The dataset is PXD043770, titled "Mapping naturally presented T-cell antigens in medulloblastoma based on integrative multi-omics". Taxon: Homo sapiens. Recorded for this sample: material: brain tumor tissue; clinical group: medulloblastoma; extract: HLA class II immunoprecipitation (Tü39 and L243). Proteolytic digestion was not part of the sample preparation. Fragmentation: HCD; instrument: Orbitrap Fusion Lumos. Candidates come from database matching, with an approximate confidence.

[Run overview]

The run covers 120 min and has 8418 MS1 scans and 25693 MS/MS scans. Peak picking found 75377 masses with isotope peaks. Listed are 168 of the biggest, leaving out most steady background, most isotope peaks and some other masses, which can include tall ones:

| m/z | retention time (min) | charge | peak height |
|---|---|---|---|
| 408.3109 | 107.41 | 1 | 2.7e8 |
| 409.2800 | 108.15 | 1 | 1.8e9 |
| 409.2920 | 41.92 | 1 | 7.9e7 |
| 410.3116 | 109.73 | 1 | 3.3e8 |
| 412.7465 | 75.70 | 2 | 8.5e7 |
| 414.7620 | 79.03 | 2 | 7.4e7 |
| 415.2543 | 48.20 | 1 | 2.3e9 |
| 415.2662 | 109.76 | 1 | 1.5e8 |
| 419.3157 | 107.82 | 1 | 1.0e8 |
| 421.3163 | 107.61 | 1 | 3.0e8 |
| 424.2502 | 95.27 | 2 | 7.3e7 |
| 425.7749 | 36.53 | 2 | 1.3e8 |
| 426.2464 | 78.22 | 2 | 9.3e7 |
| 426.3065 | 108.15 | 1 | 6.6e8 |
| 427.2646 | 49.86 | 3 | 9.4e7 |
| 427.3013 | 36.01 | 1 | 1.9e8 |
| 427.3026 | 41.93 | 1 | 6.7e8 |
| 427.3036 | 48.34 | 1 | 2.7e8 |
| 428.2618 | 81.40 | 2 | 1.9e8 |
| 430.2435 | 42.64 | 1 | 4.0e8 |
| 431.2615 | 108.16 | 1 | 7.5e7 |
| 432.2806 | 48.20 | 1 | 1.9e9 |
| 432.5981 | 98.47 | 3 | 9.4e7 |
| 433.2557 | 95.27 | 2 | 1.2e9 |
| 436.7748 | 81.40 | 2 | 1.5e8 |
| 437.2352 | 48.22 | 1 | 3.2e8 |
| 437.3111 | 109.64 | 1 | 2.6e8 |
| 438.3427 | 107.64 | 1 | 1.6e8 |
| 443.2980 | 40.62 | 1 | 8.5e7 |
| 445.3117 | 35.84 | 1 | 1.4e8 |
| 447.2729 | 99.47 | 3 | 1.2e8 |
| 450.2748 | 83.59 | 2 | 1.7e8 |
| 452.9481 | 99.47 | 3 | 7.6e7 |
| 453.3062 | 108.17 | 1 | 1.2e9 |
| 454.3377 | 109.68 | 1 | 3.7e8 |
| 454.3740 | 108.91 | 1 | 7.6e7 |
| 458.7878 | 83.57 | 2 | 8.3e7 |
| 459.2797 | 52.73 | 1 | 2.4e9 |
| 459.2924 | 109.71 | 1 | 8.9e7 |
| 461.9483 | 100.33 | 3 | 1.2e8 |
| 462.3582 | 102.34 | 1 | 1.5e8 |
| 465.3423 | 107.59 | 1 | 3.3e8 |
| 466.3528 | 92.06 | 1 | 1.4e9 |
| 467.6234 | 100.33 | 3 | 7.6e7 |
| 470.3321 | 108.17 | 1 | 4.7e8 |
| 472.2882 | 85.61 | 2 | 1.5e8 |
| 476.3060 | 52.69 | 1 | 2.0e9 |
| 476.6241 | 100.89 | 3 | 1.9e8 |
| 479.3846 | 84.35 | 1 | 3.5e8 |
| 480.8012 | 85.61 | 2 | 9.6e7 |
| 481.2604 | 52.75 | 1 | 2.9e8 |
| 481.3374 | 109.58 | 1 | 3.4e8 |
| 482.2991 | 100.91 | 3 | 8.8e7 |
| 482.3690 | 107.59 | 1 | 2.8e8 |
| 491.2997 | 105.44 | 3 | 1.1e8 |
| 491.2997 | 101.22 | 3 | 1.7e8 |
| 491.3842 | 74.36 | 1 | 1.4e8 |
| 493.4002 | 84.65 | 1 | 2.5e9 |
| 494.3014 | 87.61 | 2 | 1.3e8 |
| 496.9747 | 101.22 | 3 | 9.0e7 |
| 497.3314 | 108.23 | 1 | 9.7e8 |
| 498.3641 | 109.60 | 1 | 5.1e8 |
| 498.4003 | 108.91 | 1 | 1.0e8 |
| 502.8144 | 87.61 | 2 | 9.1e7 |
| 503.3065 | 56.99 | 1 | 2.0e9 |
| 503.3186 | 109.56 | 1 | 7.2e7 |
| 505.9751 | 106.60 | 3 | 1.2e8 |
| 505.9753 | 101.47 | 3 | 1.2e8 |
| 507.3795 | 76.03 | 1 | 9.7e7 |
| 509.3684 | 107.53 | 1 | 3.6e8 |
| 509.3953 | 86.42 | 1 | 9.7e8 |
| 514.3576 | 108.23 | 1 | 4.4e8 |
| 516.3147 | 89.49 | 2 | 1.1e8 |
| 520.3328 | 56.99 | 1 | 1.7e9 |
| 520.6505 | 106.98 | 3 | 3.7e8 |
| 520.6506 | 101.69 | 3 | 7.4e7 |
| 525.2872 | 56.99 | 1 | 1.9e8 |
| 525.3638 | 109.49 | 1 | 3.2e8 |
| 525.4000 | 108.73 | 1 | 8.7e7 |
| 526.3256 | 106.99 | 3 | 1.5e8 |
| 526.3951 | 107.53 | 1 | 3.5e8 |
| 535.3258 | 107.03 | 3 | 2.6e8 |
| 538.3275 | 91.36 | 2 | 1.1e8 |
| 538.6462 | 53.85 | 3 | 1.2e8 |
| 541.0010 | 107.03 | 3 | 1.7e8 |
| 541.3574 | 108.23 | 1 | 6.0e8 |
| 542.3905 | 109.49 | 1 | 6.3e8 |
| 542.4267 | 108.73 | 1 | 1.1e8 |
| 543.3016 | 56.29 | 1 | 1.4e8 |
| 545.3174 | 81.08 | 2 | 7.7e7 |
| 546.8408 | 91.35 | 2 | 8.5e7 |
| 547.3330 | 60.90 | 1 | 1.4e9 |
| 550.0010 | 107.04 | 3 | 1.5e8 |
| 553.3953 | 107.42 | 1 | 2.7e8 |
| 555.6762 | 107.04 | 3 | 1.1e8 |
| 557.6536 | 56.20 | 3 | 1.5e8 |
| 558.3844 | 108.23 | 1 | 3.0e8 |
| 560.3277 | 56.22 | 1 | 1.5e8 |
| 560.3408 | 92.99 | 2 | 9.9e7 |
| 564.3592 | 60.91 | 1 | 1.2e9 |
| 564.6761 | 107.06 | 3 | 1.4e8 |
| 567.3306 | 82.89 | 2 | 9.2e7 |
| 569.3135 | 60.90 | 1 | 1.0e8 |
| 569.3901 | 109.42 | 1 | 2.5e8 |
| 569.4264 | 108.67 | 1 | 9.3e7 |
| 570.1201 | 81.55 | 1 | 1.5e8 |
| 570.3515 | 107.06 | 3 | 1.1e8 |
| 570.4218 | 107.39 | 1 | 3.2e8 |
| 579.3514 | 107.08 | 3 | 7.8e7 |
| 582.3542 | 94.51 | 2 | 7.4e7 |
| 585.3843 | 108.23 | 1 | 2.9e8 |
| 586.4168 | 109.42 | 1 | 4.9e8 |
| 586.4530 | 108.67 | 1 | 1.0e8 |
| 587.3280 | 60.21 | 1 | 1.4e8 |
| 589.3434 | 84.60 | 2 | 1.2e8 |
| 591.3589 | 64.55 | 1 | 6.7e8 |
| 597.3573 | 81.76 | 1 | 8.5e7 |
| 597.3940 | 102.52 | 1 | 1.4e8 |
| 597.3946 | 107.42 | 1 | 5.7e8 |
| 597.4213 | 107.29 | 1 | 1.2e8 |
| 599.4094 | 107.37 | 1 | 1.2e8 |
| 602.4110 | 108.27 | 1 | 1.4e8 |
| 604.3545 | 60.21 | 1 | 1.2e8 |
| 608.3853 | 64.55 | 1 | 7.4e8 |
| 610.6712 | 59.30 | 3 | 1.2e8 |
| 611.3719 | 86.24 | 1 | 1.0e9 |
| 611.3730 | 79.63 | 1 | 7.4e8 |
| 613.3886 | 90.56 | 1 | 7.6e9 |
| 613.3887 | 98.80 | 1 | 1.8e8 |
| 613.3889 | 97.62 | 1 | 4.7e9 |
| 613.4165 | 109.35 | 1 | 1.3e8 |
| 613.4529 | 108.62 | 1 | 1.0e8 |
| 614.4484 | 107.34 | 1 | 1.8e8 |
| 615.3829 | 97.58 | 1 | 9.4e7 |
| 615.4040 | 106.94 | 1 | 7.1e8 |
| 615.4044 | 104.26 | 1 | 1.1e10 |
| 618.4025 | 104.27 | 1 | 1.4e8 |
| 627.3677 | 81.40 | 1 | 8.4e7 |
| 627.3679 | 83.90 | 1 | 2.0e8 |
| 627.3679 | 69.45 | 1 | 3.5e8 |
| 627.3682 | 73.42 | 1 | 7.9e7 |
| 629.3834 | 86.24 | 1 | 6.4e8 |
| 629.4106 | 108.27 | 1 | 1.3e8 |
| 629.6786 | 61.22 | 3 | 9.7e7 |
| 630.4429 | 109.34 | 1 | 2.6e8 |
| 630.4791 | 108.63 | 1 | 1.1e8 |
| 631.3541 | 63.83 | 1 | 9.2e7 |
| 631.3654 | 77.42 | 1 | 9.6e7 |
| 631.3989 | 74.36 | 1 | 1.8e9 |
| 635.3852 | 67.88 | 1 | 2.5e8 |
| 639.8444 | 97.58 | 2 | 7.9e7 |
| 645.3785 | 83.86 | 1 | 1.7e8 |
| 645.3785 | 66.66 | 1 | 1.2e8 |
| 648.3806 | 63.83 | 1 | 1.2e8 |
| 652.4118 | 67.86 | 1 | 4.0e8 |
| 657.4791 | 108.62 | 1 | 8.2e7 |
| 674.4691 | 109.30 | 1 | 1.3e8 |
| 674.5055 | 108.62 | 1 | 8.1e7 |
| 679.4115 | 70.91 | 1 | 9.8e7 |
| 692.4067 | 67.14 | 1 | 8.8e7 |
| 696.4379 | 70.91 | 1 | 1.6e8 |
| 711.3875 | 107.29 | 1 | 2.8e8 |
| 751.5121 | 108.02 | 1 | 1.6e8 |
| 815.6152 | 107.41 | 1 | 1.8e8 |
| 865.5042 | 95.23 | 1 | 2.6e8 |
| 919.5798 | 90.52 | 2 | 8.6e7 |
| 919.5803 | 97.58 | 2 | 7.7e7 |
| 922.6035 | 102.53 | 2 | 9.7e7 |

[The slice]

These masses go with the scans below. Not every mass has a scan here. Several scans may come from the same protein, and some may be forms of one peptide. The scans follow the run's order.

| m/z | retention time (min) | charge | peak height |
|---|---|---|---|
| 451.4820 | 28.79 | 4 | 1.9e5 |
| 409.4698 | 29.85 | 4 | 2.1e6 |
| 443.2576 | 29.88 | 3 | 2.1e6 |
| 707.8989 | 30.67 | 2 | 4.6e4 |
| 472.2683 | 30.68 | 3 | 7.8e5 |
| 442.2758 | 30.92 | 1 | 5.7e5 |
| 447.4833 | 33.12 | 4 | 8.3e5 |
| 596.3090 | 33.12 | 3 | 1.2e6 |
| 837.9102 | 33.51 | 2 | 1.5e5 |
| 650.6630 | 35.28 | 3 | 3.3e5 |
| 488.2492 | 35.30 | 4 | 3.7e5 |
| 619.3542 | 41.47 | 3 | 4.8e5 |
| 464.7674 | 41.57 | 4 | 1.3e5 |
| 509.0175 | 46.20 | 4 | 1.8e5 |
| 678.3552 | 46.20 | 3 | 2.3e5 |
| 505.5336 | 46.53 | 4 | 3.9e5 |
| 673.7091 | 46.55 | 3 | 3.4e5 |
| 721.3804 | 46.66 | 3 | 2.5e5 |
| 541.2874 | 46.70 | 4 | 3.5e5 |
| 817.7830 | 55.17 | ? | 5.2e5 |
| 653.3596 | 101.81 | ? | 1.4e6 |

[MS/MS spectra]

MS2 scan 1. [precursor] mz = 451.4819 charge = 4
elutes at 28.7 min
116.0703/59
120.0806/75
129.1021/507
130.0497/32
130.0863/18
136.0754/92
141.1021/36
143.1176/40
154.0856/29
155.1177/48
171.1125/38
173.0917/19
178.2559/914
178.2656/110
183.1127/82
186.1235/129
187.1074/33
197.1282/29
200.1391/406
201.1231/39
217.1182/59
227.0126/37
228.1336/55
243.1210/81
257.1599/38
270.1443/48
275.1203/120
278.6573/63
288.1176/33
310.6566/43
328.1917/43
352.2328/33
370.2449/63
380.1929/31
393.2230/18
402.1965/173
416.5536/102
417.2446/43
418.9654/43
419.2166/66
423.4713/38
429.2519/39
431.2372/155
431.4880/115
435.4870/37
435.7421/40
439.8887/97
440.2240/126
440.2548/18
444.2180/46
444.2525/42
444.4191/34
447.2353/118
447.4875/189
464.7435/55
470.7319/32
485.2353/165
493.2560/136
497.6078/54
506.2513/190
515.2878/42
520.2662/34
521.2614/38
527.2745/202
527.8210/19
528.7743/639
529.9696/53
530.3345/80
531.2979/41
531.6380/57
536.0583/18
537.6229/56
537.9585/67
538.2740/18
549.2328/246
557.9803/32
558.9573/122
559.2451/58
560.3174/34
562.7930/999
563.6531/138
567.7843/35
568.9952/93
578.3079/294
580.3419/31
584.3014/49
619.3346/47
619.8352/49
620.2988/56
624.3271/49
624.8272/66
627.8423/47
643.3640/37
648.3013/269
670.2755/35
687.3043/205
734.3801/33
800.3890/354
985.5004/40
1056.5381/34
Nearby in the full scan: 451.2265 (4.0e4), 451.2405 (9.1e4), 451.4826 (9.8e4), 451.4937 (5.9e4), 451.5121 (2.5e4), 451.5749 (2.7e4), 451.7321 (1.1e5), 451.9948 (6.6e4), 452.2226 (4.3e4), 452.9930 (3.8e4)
Potential peptides:
- KGSEM[+15.9949]VVAGKLQDRGPD | 0.99
Source protein: Inter-alpha-trypsin inhibitor heavy chain H4 (ITIH4, Q14624)
Fragment assignments:
| m/z | ion |
|---|---|
| 288.1176 | y3 |
| 444.2180 | y4 |
| 559.2451 | y5 |
| 687.3043 | y6 |
| 800.3890 | y7 |
| 464.7435 | y8++ |
| 985.5004 | y9 |
| 493.2560 | y9++ |
| 1056.5381 | y10 |
| 528.7743 | y10++ |
| 578.3079 | y11++ |
| 627.8423 | y12++ |
| 186.1235 | b2 |
| 402.1965 | b4 |
| 549.2328 | b5 |
| 275.1203 | b5++ |
| 648.3013 | b6 |
| 670.2755 | y6-NH3 |
| 520.2662 | y10-NH3++ |
| 619.3346 | y12-NH3++ |
| 485.2353 | b5-CH4SO |
| 584.3014 | b6-CH4SO |
| 228.1336 | VAG internal |
| 257.1599 | AGK internal |
| 370.2449 | KLQ internal |
| 619.8352 | y12-NH3++ 13C |

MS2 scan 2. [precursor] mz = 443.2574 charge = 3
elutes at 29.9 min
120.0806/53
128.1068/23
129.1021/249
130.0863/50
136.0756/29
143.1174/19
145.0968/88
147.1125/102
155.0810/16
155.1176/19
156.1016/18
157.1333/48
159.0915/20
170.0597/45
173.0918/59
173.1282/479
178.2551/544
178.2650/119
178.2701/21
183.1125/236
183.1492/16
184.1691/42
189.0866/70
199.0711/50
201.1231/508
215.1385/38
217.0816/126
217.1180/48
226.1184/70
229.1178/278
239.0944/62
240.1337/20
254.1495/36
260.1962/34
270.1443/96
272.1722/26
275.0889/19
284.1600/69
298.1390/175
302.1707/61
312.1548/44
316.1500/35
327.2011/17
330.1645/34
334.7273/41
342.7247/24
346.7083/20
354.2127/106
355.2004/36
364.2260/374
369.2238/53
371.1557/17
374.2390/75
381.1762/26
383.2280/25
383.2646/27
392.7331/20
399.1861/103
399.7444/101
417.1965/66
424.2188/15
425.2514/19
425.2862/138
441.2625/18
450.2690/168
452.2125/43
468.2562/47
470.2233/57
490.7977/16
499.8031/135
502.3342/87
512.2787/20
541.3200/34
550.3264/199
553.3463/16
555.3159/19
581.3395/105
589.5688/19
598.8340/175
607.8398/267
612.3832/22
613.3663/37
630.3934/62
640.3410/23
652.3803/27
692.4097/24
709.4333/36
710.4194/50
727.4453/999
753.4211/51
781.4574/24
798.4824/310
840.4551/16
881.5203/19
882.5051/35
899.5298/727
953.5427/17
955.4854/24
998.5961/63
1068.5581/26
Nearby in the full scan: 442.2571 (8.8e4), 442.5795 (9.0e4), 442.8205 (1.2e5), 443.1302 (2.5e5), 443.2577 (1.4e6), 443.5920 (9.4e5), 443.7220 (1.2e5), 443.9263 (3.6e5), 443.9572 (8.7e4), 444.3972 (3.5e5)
Potential peptides:
- LDTVTAPQKNLK | 0.99
Source protein: Pigment epithelium-derived factor (SERPINF1, P36955)
Fragment assignments:
| m/z | ion |
|---|---|
| 147.1125 | y1 |
| 260.1962 | y2 |
| 374.2390 | y3 |
| 502.3342 | y4 |
| 630.3934 | y5 |
| 727.4453 | y6 |
| 364.2260 | y6++ |
| 798.4824 | y7 |
| 399.7444 | y7++ |
| 899.5298 | y8 |
| 450.2690 | y8++ |
| 998.5961 | y9 |
| 499.8031 | y9++ |
| 550.3264 | y10++ |
| 607.8398 | y11++ |
| 229.1178 | b2 |
| 330.1645 | b3 |
| 1068.5581 | b10 |
| 129.1021 | y1-H2O |
| 130.0863 | y1-NH3 |
| 613.3663 | y5-NH3 |
| 710.4194 | y6-NH3 |
| 781.4574 | y7-NH3 |
| 881.5203 | y8-H2O |
| 882.5051 | y8-NH3 |
| 441.2625 | y8-H2O++ |
| 490.7977 | y9-H2O++ |
| 541.3200 | y10-H2O++ |
| 598.8340 | y11-H2O++ |
| 312.1548 | b3-H2O |
| 201.1231 | a2 |
| 302.1707 | a3 |
| 145.0968 | TA-CO internal |
| 155.0810 | TA-H2O internal |
| 173.0918 | TA internal |
| 189.0866 | DT-CO internal |
| 199.0711 | DT-H2O internal |
| 217.0816 | DT internal |
| 226.1184 | PQ internal |
| 270.1443 | TAP internal |
| 298.1390 | DTV-H2O internal |
| 316.1500 | DTV internal |
| 354.2127 | PQK internal |
| 417.1965 | DTVT internal |
| 425.2514 | APQK internal |
| 468.2562 | PQKN internal |
| 581.3395 | PQKNL internal |

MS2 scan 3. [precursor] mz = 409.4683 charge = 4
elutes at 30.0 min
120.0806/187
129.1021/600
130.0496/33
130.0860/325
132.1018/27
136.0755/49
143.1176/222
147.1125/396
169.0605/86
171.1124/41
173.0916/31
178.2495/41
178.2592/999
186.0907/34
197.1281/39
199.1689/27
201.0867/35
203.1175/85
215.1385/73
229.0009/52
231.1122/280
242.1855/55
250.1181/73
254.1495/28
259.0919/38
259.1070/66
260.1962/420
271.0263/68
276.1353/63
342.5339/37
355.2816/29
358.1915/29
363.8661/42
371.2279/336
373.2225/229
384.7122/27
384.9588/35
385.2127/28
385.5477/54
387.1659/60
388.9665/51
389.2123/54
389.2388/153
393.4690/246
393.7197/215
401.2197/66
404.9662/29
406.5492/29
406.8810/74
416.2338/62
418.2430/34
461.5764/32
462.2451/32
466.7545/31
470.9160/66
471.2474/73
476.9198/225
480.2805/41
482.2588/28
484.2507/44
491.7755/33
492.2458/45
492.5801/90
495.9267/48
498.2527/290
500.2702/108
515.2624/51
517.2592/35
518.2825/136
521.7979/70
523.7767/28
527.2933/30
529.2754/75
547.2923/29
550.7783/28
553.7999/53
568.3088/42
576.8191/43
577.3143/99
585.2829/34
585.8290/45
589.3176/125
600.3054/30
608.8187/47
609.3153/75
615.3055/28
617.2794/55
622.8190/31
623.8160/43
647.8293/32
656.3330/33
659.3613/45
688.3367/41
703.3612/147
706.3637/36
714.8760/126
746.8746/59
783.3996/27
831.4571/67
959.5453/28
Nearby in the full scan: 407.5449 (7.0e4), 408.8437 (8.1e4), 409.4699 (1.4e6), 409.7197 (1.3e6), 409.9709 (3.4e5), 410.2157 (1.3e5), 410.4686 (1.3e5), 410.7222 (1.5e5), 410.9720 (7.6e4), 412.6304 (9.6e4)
Potential peptides: no peptide assigned

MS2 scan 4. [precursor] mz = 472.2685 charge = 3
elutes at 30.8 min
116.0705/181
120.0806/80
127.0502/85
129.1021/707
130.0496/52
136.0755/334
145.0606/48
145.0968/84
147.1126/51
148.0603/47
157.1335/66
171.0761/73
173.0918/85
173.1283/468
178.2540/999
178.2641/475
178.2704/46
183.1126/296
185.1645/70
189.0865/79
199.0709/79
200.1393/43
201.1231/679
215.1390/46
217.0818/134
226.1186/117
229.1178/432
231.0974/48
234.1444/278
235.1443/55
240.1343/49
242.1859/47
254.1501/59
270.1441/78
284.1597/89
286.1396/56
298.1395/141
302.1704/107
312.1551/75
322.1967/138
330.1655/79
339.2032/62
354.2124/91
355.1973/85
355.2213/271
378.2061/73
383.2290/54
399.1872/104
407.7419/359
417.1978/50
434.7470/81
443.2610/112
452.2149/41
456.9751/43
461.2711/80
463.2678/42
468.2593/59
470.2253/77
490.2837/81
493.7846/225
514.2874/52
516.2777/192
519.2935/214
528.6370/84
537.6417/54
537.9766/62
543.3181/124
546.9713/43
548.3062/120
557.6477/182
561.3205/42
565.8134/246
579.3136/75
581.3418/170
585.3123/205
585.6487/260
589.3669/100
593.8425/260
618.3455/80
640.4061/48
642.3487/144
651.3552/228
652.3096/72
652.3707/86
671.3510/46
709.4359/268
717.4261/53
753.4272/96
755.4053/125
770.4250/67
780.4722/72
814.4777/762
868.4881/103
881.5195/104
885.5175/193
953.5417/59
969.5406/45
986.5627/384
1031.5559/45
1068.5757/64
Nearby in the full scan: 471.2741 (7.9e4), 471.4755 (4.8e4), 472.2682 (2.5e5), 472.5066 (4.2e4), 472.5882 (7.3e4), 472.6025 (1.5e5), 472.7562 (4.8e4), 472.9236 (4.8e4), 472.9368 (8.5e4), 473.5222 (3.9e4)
Compared with scan 2, this peptide measures about 87.03 Da heavier. Shared peaks include scan 2's b2, b3 and b10. Moved by the same mass: that scan's y1 to 234.1444 (y2 here), y3 to 461.2711 (y4 here), y4 to 589.3669 (y5 here), y5 to 717.4261 (y6 here), y6 to 814.4777 (y7 here).
Potential peptides:
- LDTVTAPQKNLKS | 0.99
Source protein: Pigment epithelium-derived factor (SERPINF1, P36955)
Fragment assignments:
| m/z | ion |
|---|---|
| 234.1444 | y2 |
| 461.2711 | y4 |
| 589.3669 | y5 |
| 717.4261 | y6 |
| 814.4777 | y7 |
| 407.7419 | y7++ |
| 885.5175 | y8 |
| 443.2610 | y8++ |
| 986.5627 | y9 |
| 493.7846 | y9++ |
| 543.3181 | y10++ |
| 593.8425 | y11++ |
| 651.3552 | y12++ |
| 229.1178 | b2 |
| 330.1655 | b3 |
| 1068.5757 | b10 |
| 868.4881 | y8-NH3 |
| 434.7470 | y8-NH3++ |
| 969.5406 | y9-NH3 |
| 642.3487 | y12-H2O++ |
| 312.1551 | b3-H2O |
| 201.1231 | a2 |
| 302.1704 | a3 |
| 270.1441 | TAP internal |
| 354.2124 | PQK internal |
| 417.1978 | DTVT internal |
| 468.2593 | PQKN internal |
| 581.3418 | PQKNL internal |
| 709.4359 | PQKNLK internal |

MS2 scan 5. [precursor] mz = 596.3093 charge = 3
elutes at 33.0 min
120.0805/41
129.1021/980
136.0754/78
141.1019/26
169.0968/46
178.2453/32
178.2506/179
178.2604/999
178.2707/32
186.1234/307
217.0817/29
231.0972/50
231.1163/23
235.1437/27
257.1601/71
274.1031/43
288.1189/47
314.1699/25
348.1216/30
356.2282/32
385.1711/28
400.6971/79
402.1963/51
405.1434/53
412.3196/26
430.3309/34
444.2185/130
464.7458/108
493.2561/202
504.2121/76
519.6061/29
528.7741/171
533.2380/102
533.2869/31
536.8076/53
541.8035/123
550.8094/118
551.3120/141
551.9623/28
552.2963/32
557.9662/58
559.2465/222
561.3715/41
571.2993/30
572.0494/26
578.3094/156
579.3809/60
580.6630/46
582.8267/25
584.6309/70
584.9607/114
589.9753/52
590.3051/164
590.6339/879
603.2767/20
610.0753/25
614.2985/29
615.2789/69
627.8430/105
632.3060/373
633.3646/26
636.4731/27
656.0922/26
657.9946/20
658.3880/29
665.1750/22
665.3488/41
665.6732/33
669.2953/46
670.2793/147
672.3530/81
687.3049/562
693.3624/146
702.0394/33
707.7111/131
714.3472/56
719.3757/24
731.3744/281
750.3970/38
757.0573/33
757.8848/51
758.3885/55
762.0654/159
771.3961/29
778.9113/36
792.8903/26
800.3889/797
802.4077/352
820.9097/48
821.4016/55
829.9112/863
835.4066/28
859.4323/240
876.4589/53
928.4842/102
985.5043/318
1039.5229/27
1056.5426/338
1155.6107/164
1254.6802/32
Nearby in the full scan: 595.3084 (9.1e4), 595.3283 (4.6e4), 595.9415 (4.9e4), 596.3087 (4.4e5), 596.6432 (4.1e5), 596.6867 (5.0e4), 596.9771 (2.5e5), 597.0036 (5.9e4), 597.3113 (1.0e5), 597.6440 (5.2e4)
Compared with scan 1, this peptide measures about 15.99 Da lighter. Recurring here: that scan's y7, y8++, y9, y9++, y10, y10++, y11++ and y12++. Moved by the same mass: scan 1's b5 to 533.2380, b6 to 632.3060.
Potential peptides:
- KGSEMVVAGKLQDRGPD | 0.99
Source protein: Inter-alpha-trypsin inhibitor heavy chain H4 (ITIH4, Q14624)
Fragment assignments:
| m/z | ion |
|---|---|
| 231.0972 | y2 |
| 288.1189 | y3 |
| 444.2185 | y4 |
| 559.2465 | y5 |
| 687.3049 | y6 |
| 800.3889 | y7 |
| 400.6971 | y7++ |
| 928.4842 | y8 |
| 464.7458 | y8++ |
| 985.5043 | y9 |
| 493.2561 | y9++ |
| 1056.5426 | y10 |
| 528.7741 | y10++ |
| 1155.6107 | y11 |
| 578.3094 | y11++ |
| 1254.6802 | y12 |
| 627.8430 | y12++ |
| 693.3624 | y13++ |
| 757.8848 | y14++ |
| 829.9112 | y16++ |
| 186.1234 | b2 |
| 402.1963 | b4 |
| 533.2380 | b5 |
| 632.3060 | b6 |
| 731.3744 | b7 |
| 802.4077 | b8 |
| 859.4323 | b9 |
| 550.8094 | b11++ |
| 672.3530 | b13++ |
| 750.3970 | b14++ |
| 778.9113 | b15++ |
| 669.2953 | y6-H2O |
| 670.2793 | y6-NH3 |
| 1039.5229 | y10-NH3 |
| 792.8903 | y15-NH3++ |
| 820.9097 | y16-H2O++ |
| 821.4016 | y16-NH3++ |
| 169.0968 | b2-NH3 |
| 385.1711 | b4-NH3 |
| 614.2985 | b6-H2O |
| 615.2789 | b6-NH3 |
| 714.3472 | b7-NH3 |
| 541.8035 | b11-H2O++ |
| 590.3051 | parent-H2O+++ |
| 590.6339 | parent-NH3+++ |
| 217.0817 | SE internal |
| 231.1163 | MV internal |
| 257.1601 | AGK internal |
| 274.1031 | GSE internal |
| 348.1216 | SEM internal |
| 356.2282 | VAGK internal |
| 405.1434 | GSEM internal |
| 551.3120 | b11++ 13C |
| 758.3885 | y14++ 13C |

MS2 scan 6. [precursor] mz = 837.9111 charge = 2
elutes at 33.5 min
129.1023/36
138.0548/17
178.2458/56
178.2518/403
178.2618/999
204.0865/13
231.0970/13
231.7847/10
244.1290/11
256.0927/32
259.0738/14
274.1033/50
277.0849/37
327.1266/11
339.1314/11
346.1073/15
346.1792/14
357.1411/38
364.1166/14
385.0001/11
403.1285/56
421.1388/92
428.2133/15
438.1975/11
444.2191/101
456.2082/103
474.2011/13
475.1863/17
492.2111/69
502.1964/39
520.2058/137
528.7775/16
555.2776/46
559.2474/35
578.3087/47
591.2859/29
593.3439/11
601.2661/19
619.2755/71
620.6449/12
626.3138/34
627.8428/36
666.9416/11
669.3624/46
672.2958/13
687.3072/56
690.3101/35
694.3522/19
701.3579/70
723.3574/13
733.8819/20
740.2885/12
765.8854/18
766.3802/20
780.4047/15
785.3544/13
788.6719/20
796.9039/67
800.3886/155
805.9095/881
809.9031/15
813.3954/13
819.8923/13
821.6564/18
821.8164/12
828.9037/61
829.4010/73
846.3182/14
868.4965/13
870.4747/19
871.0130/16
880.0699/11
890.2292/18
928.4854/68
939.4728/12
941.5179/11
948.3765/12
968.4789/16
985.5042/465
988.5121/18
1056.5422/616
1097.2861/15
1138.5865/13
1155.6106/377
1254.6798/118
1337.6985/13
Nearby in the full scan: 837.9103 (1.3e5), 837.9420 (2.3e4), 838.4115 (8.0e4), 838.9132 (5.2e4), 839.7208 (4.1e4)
Relative to scan 1, the neutral mass is about 128.09 Da lighter. Shared peaks include that scan's y5, y6, y7, y9, y10, y10++, y11++ and y12++. Moved by the same mass: that scan's b4 to 274.1033 (b3 here), b5 to 421.1388 (b4 here), b6 to 520.2058 (b5 here).
Potential peptides:
- GSEM[+15.9949]VVAGKLQDRGPD | 0.99
Source protein: Inter-alpha-trypsin inhibitor heavy chain H4 (ITIH4, Q14624)
Fragment assignments:
| m/z | ion |
|---|---|
| 231.0970 | y2 |
| 444.2191 | y4 |
| 559.2474 | y5 |
| 687.3072 | y6 |
| 800.3886 | y7 |
| 928.4854 | y8 |
| 985.5042 | y9 |
| 1056.5422 | y10 |
| 528.7775 | y10++ |
| 1155.6106 | y11 |
| 578.3087 | y11++ |
| 1254.6798 | y12 |
| 627.8428 | y12++ |
| 701.3579 | y13++ |
| 765.8854 | y14++ |
| 274.1033 | b3 |
| 421.1388 | b4 |
| 520.2058 | b5 |
| 619.2755 | b6 |
| 690.3101 | b7 |
| 988.5121 | b10 |
| 694.3522 | b13++ |
| 968.4789 | y9-NH3 |
| 1138.5865 | y11-NH3 |
| 669.3624 | y13-CH4SO++ |
| 733.8819 | y14-CH4SO++ |
| 256.0927 | b3-H2O |
| 357.1411 | b4-CH4SO |
| 403.1285 | b4-H2O |
| 456.2082 | b5-CH4SO |
| 502.1964 | b5-H2O |
| 555.2776 | b6-CH4SO |
| 601.2661 | b6-H2O |
| 626.3138 | b7-CH4SO |
| 672.2958 | b7-H2O |
| 492.2111 | a5 |
| 805.9095 | parent-CH4SO++ |
| 828.9037 | parent-H2O++ |
| 829.4010 | parent-NH3++ |
| 259.0738 | EM[+15.9949]-H2O internal |
| 277.0849 | EM[+15.9949] internal |
| 346.1073 | SEM[+15.9949]-H2O internal |
| 346.1792 | M[+15.9949]VV internal |
| 364.1166 | SEM[+15.9949] internal |
| 766.3802 | y14++ 13C |

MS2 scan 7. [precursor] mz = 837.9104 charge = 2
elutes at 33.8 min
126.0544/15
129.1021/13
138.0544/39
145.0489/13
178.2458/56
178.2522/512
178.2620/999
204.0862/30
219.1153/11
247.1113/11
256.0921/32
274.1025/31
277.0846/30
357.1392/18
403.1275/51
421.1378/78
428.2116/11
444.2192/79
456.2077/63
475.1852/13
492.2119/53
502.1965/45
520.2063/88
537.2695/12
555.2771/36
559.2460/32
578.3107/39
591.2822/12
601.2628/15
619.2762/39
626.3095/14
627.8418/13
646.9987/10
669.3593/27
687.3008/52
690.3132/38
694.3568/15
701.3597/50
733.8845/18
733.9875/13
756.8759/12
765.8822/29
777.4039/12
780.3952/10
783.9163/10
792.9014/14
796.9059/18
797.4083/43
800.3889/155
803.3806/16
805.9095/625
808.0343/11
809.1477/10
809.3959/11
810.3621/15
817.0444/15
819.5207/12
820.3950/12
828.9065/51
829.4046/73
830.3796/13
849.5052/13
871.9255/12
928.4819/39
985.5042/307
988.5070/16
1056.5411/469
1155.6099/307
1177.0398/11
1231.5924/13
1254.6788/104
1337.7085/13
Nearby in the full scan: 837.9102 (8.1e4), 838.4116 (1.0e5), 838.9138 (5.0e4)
The same precursor as scan 6 and at about the same time. The peaks in common include scan 6's y9, y10, y11, y11++, y12, y12++, y13++ and y14++.
Potential peptides:
- GSEM[+15.9949]VVAGKLQDRGPD | 0.99
Source protein: Inter-alpha-trypsin inhibitor heavy chain H4 (ITIH4, Q14624)
Fragment assignments:
| m/z | ion |
|---|---|
| 444.2192 | y4 |
| 559.2460 | y5 |
| 687.3008 | y6 |
| 800.3889 | y7 |
| 928.4819 | y8 |
| 985.5042 | y9 |
| 1056.5411 | y10 |
| 1155.6099 | y11 |
| 578.3107 | y11++ |
| 1254.6788 | y12 |
| 627.8418 | y12++ |
| 701.3597 | y13++ |
| 765.8822 | y14++ |
| 809.3959 | y15++ |
| 274.1025 | b3 |
| 421.1378 | b4 |
| 520.2063 | b5 |
| 619.2762 | b6 |
| 690.3132 | b7 |
| 988.5070 | b10 |
| 1231.5924 | b12 |
| 694.3568 | b13++ |
| 1337.7085 | y13-CH4SO |
| 669.3593 | y13-CH4SO++ |
| 733.8845 | y14-CH4SO++ |
| 756.8759 | y14-H2O++ |
| 256.0921 | b3-H2O |
| 357.1392 | b4-CH4SO |
| 403.1275 | b4-H2O |
| 456.2077 | b5-CH4SO |
| 502.1965 | b5-H2O |
| 555.2771 | b6-CH4SO |
| 601.2628 | b6-H2O |
| 626.3095 | b7-CH4SO |
| 492.2119 | a5 |
| 591.2822 | a6 |
| 805.9095 | parent-CH4SO++ |
| 828.9065 | parent-H2O++ |
| 219.1153 | M[+15.9949]V-CO internal |
| 247.1113 | M[+15.9949]V internal |
| 277.0846 | EM[+15.9949] internal |
| 829.4046 | parent-H2O++ 13C |

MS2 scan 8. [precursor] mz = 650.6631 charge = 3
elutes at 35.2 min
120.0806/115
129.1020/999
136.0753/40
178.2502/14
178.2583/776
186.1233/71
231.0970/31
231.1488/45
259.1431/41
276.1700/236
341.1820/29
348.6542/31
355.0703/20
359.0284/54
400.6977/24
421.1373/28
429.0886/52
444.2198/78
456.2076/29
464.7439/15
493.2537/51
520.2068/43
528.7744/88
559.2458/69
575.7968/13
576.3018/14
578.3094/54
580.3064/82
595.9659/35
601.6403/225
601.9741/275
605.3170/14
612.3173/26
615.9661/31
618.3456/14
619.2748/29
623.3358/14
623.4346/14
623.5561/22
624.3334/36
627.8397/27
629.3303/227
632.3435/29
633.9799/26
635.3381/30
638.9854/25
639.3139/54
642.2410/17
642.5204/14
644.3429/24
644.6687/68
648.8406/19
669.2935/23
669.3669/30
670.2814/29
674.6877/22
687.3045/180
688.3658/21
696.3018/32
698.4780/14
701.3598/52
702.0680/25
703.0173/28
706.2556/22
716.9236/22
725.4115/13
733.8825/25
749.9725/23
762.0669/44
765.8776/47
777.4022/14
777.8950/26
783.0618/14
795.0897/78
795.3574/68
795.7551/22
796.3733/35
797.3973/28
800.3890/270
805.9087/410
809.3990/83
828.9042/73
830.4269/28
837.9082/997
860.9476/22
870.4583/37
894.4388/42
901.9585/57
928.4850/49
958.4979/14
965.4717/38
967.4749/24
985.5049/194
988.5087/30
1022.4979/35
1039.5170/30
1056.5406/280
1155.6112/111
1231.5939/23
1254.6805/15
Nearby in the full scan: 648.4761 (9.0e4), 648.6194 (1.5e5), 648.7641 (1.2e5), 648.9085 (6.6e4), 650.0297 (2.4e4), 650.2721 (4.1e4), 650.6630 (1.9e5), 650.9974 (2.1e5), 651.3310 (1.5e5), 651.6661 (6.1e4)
Relative to scan 1, the neutral mass is about 147.07 Da heavier. The peaks in common include that scan's y7, y8++, y9, y9++, y10, y10++, y11++ and y12++. Shifted by that mass, divided by the ion's charge: scan 1's b5 to 696.3018 (b6 here), b5++ to 348.6542 (b6++ here).
Potential peptides:
- FKGSEM[+15.9949]VVAGKLQDRGPD | 0.99
Source protein: Inter-alpha-trypsin inhibitor heavy chain H4 (ITIH4, Q14624)
Fragment assignments:
| m/z | ion |
|---|---|
| 231.0970 | y2 |
| 444.2198 | y4 |
| 559.2458 | y5 |
| 687.3045 | y6 |
| 800.3890 | y7 |
| 400.6977 | y7++ |
| 928.4850 | y8 |
| 464.7439 | y8++ |
| 985.5049 | y9 |
| 493.2537 | y9++ |
| 1056.5406 | y10 |
| 528.7744 | y10++ |
| 1155.6112 | y11 |
| 578.3094 | y11++ |
| 1254.6805 | y12 |
| 627.8397 | y12++ |
| 701.3598 | y13++ |
| 765.8776 | y14++ |
| 809.3990 | y15++ |
| 837.9082 | y16++ |
| 901.9585 | y17++ |
| 601.6403 | y17+++ |
| 276.1700 | b2 |
| 696.3018 | b6 |
| 348.6542 | b6++ |
| 894.4388 | b8 |
| 965.4717 | b9 |
| 1022.4979 | b10 |
| 575.7968 | b11++ |
| 632.3435 | b12++ |
| 669.2935 | y6-H2O |
| 670.2814 | y6-NH3 |
| 1039.5170 | y10-NH3 |
| 733.8825 | y14-CH4SO++ |
| 777.4022 | y15-CH4SO++ |
| 805.9087 | y16-CH4SO++ |
| 828.9042 | y16-H2O++ |
| 259.1431 | b2-NH3 |
| 958.4979 | b10-CH4SO |
| 623.3358 | b12-H2O++ |
| 629.3303 | parent-CH4SO+++ |
| 186.1233 | KG internal |
| 421.1373 | GSEM[+15.9949] internal |
| 120.0806 | imm. F |
| 576.3018 | b11++ 13C |
| 601.9741 | y17+++ 13C |

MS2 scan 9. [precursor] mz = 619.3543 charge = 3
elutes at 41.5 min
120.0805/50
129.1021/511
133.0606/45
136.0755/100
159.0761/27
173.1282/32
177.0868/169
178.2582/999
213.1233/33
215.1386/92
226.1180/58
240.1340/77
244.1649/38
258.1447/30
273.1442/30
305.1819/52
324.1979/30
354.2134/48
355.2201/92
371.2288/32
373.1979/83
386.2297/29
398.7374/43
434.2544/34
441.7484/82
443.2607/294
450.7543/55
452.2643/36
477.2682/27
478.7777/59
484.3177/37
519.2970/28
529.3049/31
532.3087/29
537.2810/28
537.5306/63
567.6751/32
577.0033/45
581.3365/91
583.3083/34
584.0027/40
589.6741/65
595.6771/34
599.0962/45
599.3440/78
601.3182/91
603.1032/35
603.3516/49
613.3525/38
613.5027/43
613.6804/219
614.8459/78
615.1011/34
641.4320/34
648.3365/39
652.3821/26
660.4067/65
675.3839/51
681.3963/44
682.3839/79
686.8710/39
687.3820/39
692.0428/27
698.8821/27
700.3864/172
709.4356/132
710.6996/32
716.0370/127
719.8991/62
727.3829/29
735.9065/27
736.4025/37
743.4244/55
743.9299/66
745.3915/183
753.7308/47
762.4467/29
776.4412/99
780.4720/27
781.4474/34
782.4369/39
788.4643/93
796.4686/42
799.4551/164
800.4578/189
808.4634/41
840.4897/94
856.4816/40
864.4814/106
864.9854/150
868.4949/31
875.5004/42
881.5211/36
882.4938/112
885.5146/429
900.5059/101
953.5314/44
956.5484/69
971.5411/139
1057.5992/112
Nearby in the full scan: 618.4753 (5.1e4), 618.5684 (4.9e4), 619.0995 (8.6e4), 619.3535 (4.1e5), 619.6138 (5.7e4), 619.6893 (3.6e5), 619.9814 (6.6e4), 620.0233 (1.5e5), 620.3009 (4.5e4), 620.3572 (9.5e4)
Potential peptides:
- KELLDTVTAPQKNLKSA | 0.99
Source protein: Pigment epithelium-derived factor (SERPINF1, P36955)
Fragment assignments:
| m/z | ion |
|---|---|
| 177.0868 | y2 |
| 305.1819 | y3 |
| 532.3087 | y5 |
| 660.4067 | y6 |
| 788.4643 | y7 |
| 885.5146 | y8 |
| 443.2607 | y8++ |
| 956.5484 | y9 |
| 478.7777 | y9++ |
| 1057.5992 | y10 |
| 529.3049 | y10++ |
| 686.8710 | y13++ |
| 743.4244 | y14++ |
| 864.4814 | y16++ |
| 258.1447 | b2 |
| 371.2288 | b3 |
| 484.3177 | b4 |
| 599.3440 | b5 |
| 700.3864 | b6 |
| 799.4551 | b7 |
| 900.5059 | b8 |
| 450.7543 | b8++ |
| 971.5411 | b9 |
| 719.8991 | b13++ |
| 776.4412 | b14++ |
| 840.4897 | b15++ |
| 159.0761 | y2-H2O |
| 868.4949 | y8-NH3 |
| 434.2544 | y8-H2O++ |
| 240.1340 | b2-H2O |
| 682.3839 | b6-H2O |
| 781.4474 | b7-H2O |
| 782.4369 | b7-NH3 |
| 882.4938 | b8-H2O |
| 441.7484 | b8-H2O++ |
| 953.5314 | b9-H2O |
| 477.2682 | b9-H2O++ |
| 613.3525 | parent-H2O+++ |
| 613.6804 | parent-NH3+++ |
| 226.1180 | PQ internal |
| 354.2134 | PQK internal |
| 581.3365 | PQKNL internal |
| 709.4356 | PQKNLK internal |
| 743.9299 | y14++ 13C |
| 864.9854 | y16++ 13C |

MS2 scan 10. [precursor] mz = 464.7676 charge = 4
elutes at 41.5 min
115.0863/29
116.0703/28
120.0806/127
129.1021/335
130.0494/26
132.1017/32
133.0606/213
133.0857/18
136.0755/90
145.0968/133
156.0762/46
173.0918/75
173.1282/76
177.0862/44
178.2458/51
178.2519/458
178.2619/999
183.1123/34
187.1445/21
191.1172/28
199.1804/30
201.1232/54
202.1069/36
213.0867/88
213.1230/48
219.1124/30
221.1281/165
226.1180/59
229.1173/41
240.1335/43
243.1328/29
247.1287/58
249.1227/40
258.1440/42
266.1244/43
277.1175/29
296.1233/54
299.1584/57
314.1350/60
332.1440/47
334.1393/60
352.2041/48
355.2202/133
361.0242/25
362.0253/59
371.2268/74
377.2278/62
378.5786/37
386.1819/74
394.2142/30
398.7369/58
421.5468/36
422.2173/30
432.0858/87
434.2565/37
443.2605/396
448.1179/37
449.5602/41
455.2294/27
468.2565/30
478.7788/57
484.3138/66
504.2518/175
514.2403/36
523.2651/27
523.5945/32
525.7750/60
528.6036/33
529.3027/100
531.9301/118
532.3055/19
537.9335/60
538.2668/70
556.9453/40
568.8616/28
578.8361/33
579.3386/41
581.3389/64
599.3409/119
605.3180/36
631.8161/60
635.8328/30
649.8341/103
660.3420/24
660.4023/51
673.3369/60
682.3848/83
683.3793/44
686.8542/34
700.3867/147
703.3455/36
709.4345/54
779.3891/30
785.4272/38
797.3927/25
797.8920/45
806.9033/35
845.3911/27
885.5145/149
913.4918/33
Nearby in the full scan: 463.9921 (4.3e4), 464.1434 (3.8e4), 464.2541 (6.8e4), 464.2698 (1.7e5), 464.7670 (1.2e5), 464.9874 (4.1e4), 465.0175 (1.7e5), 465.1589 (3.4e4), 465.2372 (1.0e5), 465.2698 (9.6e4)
Same neutral mass as scan 9, in a different charge state and at about the same time. The peaks in common include that scan's b6, y2, y5, y6, y8, y8++, y9++ and y10++.
Potential peptides:
- KELLDTVTAPQKNLKSA | 0.99
Source protein: Pigment epithelium-derived factor (SERPINF1, P36955)
Fragment assignments:
| m/z | ion |
|---|---|
| 177.0862 | y2 |
| 532.3055 | y5 |
| 660.4023 | y6 |
| 885.5145 | y8 |
| 443.2605 | y8++ |
| 478.7788 | y9++ |
| 529.3027 | y10++ |
| 578.8361 | y11++ |
| 258.1440 | b2 |
| 371.2268 | b3 |
| 484.3138 | b4 |
| 599.3409 | b5 |
| 700.3867 | b6 |
| 201.1232 | y4-NH3++ |
| 434.2565 | y8-H2O++ |
| 240.1335 | b2-H2O |
| 468.2565 | PQKN internal |
| 581.3389 | PQKNL internal |
| 709.4345 | PQKNLK internal |
| 579.3386 | y11++ 13C |

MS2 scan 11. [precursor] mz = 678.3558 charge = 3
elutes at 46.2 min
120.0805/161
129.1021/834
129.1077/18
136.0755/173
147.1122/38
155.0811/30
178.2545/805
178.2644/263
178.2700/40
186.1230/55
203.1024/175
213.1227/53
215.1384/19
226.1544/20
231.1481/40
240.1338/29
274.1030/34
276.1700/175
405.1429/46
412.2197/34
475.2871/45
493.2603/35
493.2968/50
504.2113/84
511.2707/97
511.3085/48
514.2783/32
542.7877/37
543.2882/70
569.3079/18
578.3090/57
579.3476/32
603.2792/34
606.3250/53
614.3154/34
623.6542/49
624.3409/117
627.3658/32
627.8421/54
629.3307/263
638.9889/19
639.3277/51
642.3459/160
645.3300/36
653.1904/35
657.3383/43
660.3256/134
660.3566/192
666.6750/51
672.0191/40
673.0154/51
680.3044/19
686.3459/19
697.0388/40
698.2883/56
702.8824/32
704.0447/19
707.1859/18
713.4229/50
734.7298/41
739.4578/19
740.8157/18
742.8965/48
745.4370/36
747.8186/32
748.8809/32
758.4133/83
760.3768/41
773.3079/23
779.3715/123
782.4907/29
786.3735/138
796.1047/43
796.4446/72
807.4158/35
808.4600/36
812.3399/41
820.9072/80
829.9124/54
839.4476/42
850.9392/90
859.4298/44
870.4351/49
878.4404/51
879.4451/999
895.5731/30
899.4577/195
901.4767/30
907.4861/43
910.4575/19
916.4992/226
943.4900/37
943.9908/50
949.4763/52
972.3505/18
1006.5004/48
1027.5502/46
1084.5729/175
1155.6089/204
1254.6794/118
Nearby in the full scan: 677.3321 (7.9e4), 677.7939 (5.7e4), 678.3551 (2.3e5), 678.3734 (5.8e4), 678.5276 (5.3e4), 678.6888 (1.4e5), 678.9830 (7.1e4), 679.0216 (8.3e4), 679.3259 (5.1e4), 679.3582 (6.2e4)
Compared with scan 8, this peptide measures about 83.08 Da heavier. The peaks in common include scan 8's b2. Shifted by that mass, divided by the ion's charge: scan 8's b6 to 779.3715 (b7 here), y13++ to 742.8965 (y14++ here), y14++ to 807.4158 (y15++ here), y15++ to 850.9392 (y16++ here), y16++ to 879.4451 (y17++ here).
Potential peptides:
- FKGSEMVVAGKLQDRGPDV | 0.99
Source protein: Inter-alpha-trypsin inhibitor heavy chain H4 (ITIH4, Q14624)
Fragment assignments:
| m/z | ion |
|---|---|
| 543.2882 | y5 |
| 786.3735 | y7 |
| 899.4577 | y8 |
| 1027.5502 | y9 |
| 514.2783 | y9++ |
| 1084.5729 | y10 |
| 542.7877 | y10++ |
| 1155.6089 | y11 |
| 578.3090 | y11++ |
| 1254.6794 | y12 |
| 627.8421 | y12++ |
| 742.8965 | y14++ |
| 807.4158 | y15++ |
| 850.9392 | y16++ |
| 879.4451 | y17++ |
| 943.4900 | y18++ |
| 629.3307 | y18+++ |
| 276.1700 | b2 |
| 680.3044 | b6 |
| 779.3715 | b7 |
| 878.4404 | b8 |
| 949.4763 | b9 |
| 1006.5004 | b10 |
| 624.3409 | b12++ |
| 569.3079 | y11-H2O++ |
| 870.4351 | y17-H2O++ |
| 274.1030 | GSE internal |
| 405.1429 | GSEM internal |
| 120.0805 | imm. F |
| 943.9908 | y18++ 13C |

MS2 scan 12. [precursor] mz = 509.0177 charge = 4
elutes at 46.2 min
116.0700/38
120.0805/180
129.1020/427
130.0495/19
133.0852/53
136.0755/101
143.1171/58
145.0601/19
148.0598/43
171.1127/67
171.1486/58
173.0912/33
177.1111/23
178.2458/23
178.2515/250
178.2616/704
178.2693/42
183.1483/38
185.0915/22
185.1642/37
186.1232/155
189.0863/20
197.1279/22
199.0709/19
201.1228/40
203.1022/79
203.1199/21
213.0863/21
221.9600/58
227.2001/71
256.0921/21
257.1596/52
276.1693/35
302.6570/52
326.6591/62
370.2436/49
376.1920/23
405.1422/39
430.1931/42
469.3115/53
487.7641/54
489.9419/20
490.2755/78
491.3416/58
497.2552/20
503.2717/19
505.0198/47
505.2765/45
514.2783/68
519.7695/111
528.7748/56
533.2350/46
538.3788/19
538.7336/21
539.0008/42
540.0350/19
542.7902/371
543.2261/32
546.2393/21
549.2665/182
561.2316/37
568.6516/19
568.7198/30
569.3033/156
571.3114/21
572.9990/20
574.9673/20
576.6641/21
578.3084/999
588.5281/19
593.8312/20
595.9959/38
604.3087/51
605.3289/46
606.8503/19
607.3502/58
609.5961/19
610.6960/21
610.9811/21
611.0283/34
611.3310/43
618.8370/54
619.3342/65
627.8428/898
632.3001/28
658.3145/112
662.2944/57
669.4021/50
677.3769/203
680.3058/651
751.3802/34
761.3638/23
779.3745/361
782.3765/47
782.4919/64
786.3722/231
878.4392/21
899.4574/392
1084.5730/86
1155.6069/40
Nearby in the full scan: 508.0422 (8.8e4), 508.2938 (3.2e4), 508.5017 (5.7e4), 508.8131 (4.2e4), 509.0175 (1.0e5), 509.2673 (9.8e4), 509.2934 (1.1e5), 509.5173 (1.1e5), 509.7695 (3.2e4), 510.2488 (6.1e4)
Same neutral mass as scan 11, in a different charge state and at about the same time. Shared peaks include scan 11's y7, y8, y9++, y10, y10++, y11, y11++ and y12++.
Potential peptides:
- FKGSEMVVAGKLQDRGPDV | 0.98
Source protein: Inter-alpha-trypsin inhibitor heavy chain H4 (ITIH4, Q14624)
Fragment assignments:
| m/z | ion |
|---|---|
| 658.3145 | y6 |
| 786.3722 | y7 |
| 899.4574 | y8 |
| 514.2783 | y9++ |
| 1084.5730 | y10 |
| 542.7902 | y10++ |
| 1155.6069 | y11 |
| 578.3084 | y11++ |
| 627.8428 | y12++ |
| 677.3769 | y13++ |
| 276.1693 | b2 |
| 549.2665 | b5 |
| 680.3058 | b6 |
| 779.3745 | b7 |
| 878.4392 | b8 |
| 505.2765 | y9-H2O++ |
| 569.3033 | y11-H2O++ |
| 618.8370 | y12-H2O++ |
| 619.3342 | y12-NH3++ |
| 662.2944 | b6-H2O |
| 761.3638 | b7-H2O |
| 751.3802 | a7 |
| 143.1171 | VA-CO internal |
| 145.0601 | GS internal |
| 171.1127 | VA internal |
| 185.0915 | PD-CO internal |
| 186.1232 | KG internal |
| 213.0863 | PD internal |
| 257.1596 | AGK internal |
| 370.2436 | KLQ internal |
| 405.1422 | GSEM internal |
| 120.0805 | imm. F |

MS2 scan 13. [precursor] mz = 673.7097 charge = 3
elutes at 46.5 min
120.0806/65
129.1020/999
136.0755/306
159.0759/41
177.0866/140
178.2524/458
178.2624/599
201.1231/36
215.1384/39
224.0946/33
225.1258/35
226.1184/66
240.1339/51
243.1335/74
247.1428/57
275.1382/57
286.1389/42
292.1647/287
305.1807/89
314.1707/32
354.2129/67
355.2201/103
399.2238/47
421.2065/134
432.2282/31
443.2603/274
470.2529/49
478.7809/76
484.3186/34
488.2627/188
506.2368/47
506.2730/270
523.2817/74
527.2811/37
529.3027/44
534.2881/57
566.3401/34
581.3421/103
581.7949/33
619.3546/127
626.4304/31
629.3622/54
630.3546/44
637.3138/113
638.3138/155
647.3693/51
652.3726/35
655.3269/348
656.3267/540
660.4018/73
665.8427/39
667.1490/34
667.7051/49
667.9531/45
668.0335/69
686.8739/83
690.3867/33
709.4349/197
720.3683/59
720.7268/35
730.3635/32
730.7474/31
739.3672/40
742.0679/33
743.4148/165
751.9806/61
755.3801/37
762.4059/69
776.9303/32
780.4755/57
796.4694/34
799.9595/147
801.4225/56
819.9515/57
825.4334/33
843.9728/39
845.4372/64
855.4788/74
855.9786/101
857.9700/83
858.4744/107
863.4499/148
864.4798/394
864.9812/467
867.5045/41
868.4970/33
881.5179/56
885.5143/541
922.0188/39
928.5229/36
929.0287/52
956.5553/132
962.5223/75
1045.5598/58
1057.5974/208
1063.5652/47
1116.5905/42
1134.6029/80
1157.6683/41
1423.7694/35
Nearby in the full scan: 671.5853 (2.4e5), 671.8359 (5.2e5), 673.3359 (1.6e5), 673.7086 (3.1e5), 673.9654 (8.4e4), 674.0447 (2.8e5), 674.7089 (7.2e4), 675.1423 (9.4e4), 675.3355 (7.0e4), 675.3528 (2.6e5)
Against scan 10, this peptide measures about 163.07 Da heavier. The peaks in common include scan 10's y2, y6, y8, y8++, y9++ and y10++. Shifted by that mass: scan 10's b2 to 421.2065 (b3 here), b3 to 534.2881 (b4 here), b4 to 647.3693 (b5 here), b5 to 762.4059 (b6 here), b6 to 863.4499 (b7 here).
Potential peptides:
- YKELLDTVTAPQKNLKSA | 0.99
Source protein: Pigment epithelium-derived factor (SERPINF1, P36955)
Fragment assignments:
| m/z | ion |
|---|---|
| 177.0866 | y2 |
| 305.1807 | y3 |
| 660.4018 | y6 |
| 885.5143 | y8 |
| 443.2603 | y8++ |
| 956.5553 | y9 |
| 478.7809 | y9++ |
| 1057.5974 | y10 |
| 529.3027 | y10++ |
| 629.3622 | y12++ |
| 686.8739 | y13++ |
| 743.4148 | y14++ |
| 799.9595 | y15++ |
| 864.4798 | y16++ |
| 928.5229 | y17++ |
| 619.3546 | y17+++ |
| 292.1647 | b2 |
| 421.2065 | b3 |
| 534.2881 | b4 |
| 647.3693 | b5 |
| 762.4059 | b6 |
| 863.4499 | b7 |
| 432.2282 | b7++ |
| 962.5223 | b8 |
| 1063.5652 | b9 |
| 1134.6029 | b10 |
| 801.4225 | b14++ |
| 857.9700 | b15++ |
| 922.0188 | b16++ |
| 159.0759 | y2-H2O |
| 201.1231 | y4-NH3++ |
| 867.5045 | y8-H2O |
| 855.4788 | y16-H2O++ |
| 275.1382 | b2-NH3 |
| 630.3546 | b5-NH3 |
| 845.4372 | b7-H2O |
| 1045.5598 | b9-H2O |
| 523.2817 | b9-H2O++ |
| 1116.5905 | b10-H2O |
| 667.7051 | parent-H2O+++ |
| 668.0335 | parent-NH3+++ |
| 215.1384 | EL-CO internal |
| 226.1184 | PQ internal |
| 243.1335 | EL internal |
| 354.2129 | PQK internal |
| 581.3421 | PQKNL internal |
| 709.4349 | PQKNLK internal |
| 136.0755 | imm. Y |
| 855.9786 | y16-H2O++ 13C |
| 858.4744 | b15++ 13C |
| 864.9812 | y16++ 13C |
| 929.0287 | y17++ 13C |

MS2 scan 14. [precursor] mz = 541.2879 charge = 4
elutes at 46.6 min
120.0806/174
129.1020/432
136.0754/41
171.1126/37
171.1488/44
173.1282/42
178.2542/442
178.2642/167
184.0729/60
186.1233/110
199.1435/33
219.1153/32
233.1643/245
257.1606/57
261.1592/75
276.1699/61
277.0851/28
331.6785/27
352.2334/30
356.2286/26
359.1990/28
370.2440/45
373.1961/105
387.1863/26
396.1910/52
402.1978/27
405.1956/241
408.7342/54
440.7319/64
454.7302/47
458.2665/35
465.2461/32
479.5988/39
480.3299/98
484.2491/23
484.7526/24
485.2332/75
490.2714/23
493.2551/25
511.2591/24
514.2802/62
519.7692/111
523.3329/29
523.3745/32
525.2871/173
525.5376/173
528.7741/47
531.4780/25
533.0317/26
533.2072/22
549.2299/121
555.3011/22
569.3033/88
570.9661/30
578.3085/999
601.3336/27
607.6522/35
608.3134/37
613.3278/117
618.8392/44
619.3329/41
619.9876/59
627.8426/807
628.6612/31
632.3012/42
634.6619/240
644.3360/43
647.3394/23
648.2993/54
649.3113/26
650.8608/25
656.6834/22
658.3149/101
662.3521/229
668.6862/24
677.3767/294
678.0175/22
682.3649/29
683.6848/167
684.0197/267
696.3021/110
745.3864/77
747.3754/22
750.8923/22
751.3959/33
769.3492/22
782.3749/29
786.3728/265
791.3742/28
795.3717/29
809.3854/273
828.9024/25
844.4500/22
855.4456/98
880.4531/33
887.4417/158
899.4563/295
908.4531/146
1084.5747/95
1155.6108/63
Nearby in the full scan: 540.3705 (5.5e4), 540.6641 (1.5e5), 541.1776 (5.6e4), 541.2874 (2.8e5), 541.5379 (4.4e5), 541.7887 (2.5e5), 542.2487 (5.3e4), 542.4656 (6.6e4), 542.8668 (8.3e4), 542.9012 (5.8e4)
Relative to scan 8, this peptide measures about 212.16 Da heavier. Shifted by that mass, divided by the ion's charge: scan 8's b6 to 908.4531 (b8 here), b6++ to 454.7302 (b8++ here), y6 to 899.4563 (y8 here).
Potential peptides:
- LFKGSEM[+15.9949]VVAGKLQDRGPDV | 0.99
Source protein: Inter-alpha-trypsin inhibitor heavy chain H4 (ITIH4, Q14624)
Fragment assignments:
| m/z | ion |
|---|---|
| 387.1863 | y4 |
| 658.3149 | y6 |
| 786.3728 | y7 |
| 899.4563 | y8 |
| 514.2802 | y9++ |
| 1084.5747 | y10 |
| 1155.6108 | y11 |
| 578.3085 | y11++ |
| 627.8426 | y12++ |
| 677.3767 | y13++ |
| 750.8923 | y14++ |
| 887.4417 | y17++ |
| 634.6619 | y18+++ |
| 683.6848 | y19+++ |
| 261.1592 | b2 |
| 662.3521 | b6 |
| 331.6785 | b6++ |
| 809.3854 | b7 |
| 405.1956 | b7++ |
| 908.4531 | b8 |
| 454.7302 | b8++ |
| 769.3492 | y7-NH3 |
| 569.3033 | y11-H2O++ |
| 618.8392 | y12-H2O++ |
| 619.3329 | y12-NH3++ |
| 855.4456 | y17-CH4SO++ |
| 186.1233 | b3-H2O++ |
| 644.3360 | b6-H2O |
| 745.3864 | b7-CH4SO |
| 791.3742 | b7-H2O |
| 396.1910 | b7-H2O++ |
| 844.4500 | b8-CH4SO |
| 233.1643 | a2 |
| 880.4531 | a8 |
| 525.2871 | parent-CH4SO++++ |
| 171.1126 | VA internal |
| 171.1488 | VV-CO internal |
| 199.1435 | VV internal |
| 257.1606 | AGK internal |
| 276.1699 | FK internal |
| 277.0851 | EM[+15.9949] internal |
| 356.2286 | VAGK internal |
| 370.2440 | KLQ internal |
| 402.1978 | KGSE internal |
| 120.0806 | imm. F |
| 525.5376 | parent-CH4SO++++ 13C |
| 684.0197 | y19+++ 13C |
| 751.3959 | y14++ 13C |

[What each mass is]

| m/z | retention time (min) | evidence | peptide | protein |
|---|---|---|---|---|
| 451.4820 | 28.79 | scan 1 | KGSEM[+15.9949]VVAGKLQDRGPD | ITIH4 |
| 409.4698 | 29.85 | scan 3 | unlabelled | - |
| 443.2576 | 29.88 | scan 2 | LDTVTAPQKNLK | SERPINF1 |
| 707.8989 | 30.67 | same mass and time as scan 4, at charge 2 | LDTVTAPQKNLKS | SERPINF1 |
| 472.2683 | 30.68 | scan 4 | LDTVTAPQKNLKS | SERPINF1 |
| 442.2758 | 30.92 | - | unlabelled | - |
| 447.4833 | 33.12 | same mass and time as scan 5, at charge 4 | KGSEMVVAGKLQDRGPD | ITIH4 |
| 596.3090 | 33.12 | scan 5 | KGSEMVVAGKLQDRGPD | ITIH4 |
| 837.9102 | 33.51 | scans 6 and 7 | GSEM[+15.9949]VVAGKLQDRGPD | ITIH4 |
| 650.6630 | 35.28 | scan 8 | FKGSEM[+15.9949]VVAGKLQDRGPD | ITIH4 |
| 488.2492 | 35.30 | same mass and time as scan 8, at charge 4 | FKGSEM[+15.9949]VVAGKLQDRGPD | ITIH4 |
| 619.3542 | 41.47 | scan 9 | KELLDTVTAPQKNLKSA | SERPINF1 |
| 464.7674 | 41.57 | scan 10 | KELLDTVTAPQKNLKSA | SERPINF1 |
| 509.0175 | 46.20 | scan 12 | FKGSEMVVAGKLQDRGPDV | ITIH4 |
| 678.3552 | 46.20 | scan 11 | FKGSEMVVAGKLQDRGPDV | ITIH4 |
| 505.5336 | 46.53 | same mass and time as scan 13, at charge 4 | YKELLDTVTAPQKNLKSA | SERPINF1 |
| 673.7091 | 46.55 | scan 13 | YKELLDTVTAPQKNLKSA | SERPINF1 |
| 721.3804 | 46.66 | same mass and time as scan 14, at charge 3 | LFKGSEM[+15.9949]VVAGKLQDRGPDV | ITIH4 |
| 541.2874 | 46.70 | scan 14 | LFKGSEM[+15.9949]VVAGKLQDRGPDV | ITIH4 |
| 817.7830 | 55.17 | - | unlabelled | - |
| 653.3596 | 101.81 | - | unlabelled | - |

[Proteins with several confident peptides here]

- Scans 1, 5, 6, 7, 8, 11, 12 and 14: 5 peptides of Inter-alpha-trypsin inhibitor heavy chain H4 (ITIH4, Q14624). These scans cover residues 485-504 of its 930 residues.
- Scans 2, 4, 9, 10 and 13: 4 peptides of Pigment epithelium-derived factor (SERPINF1, P36955). These scans cover residues 122-139 of its 418 residues.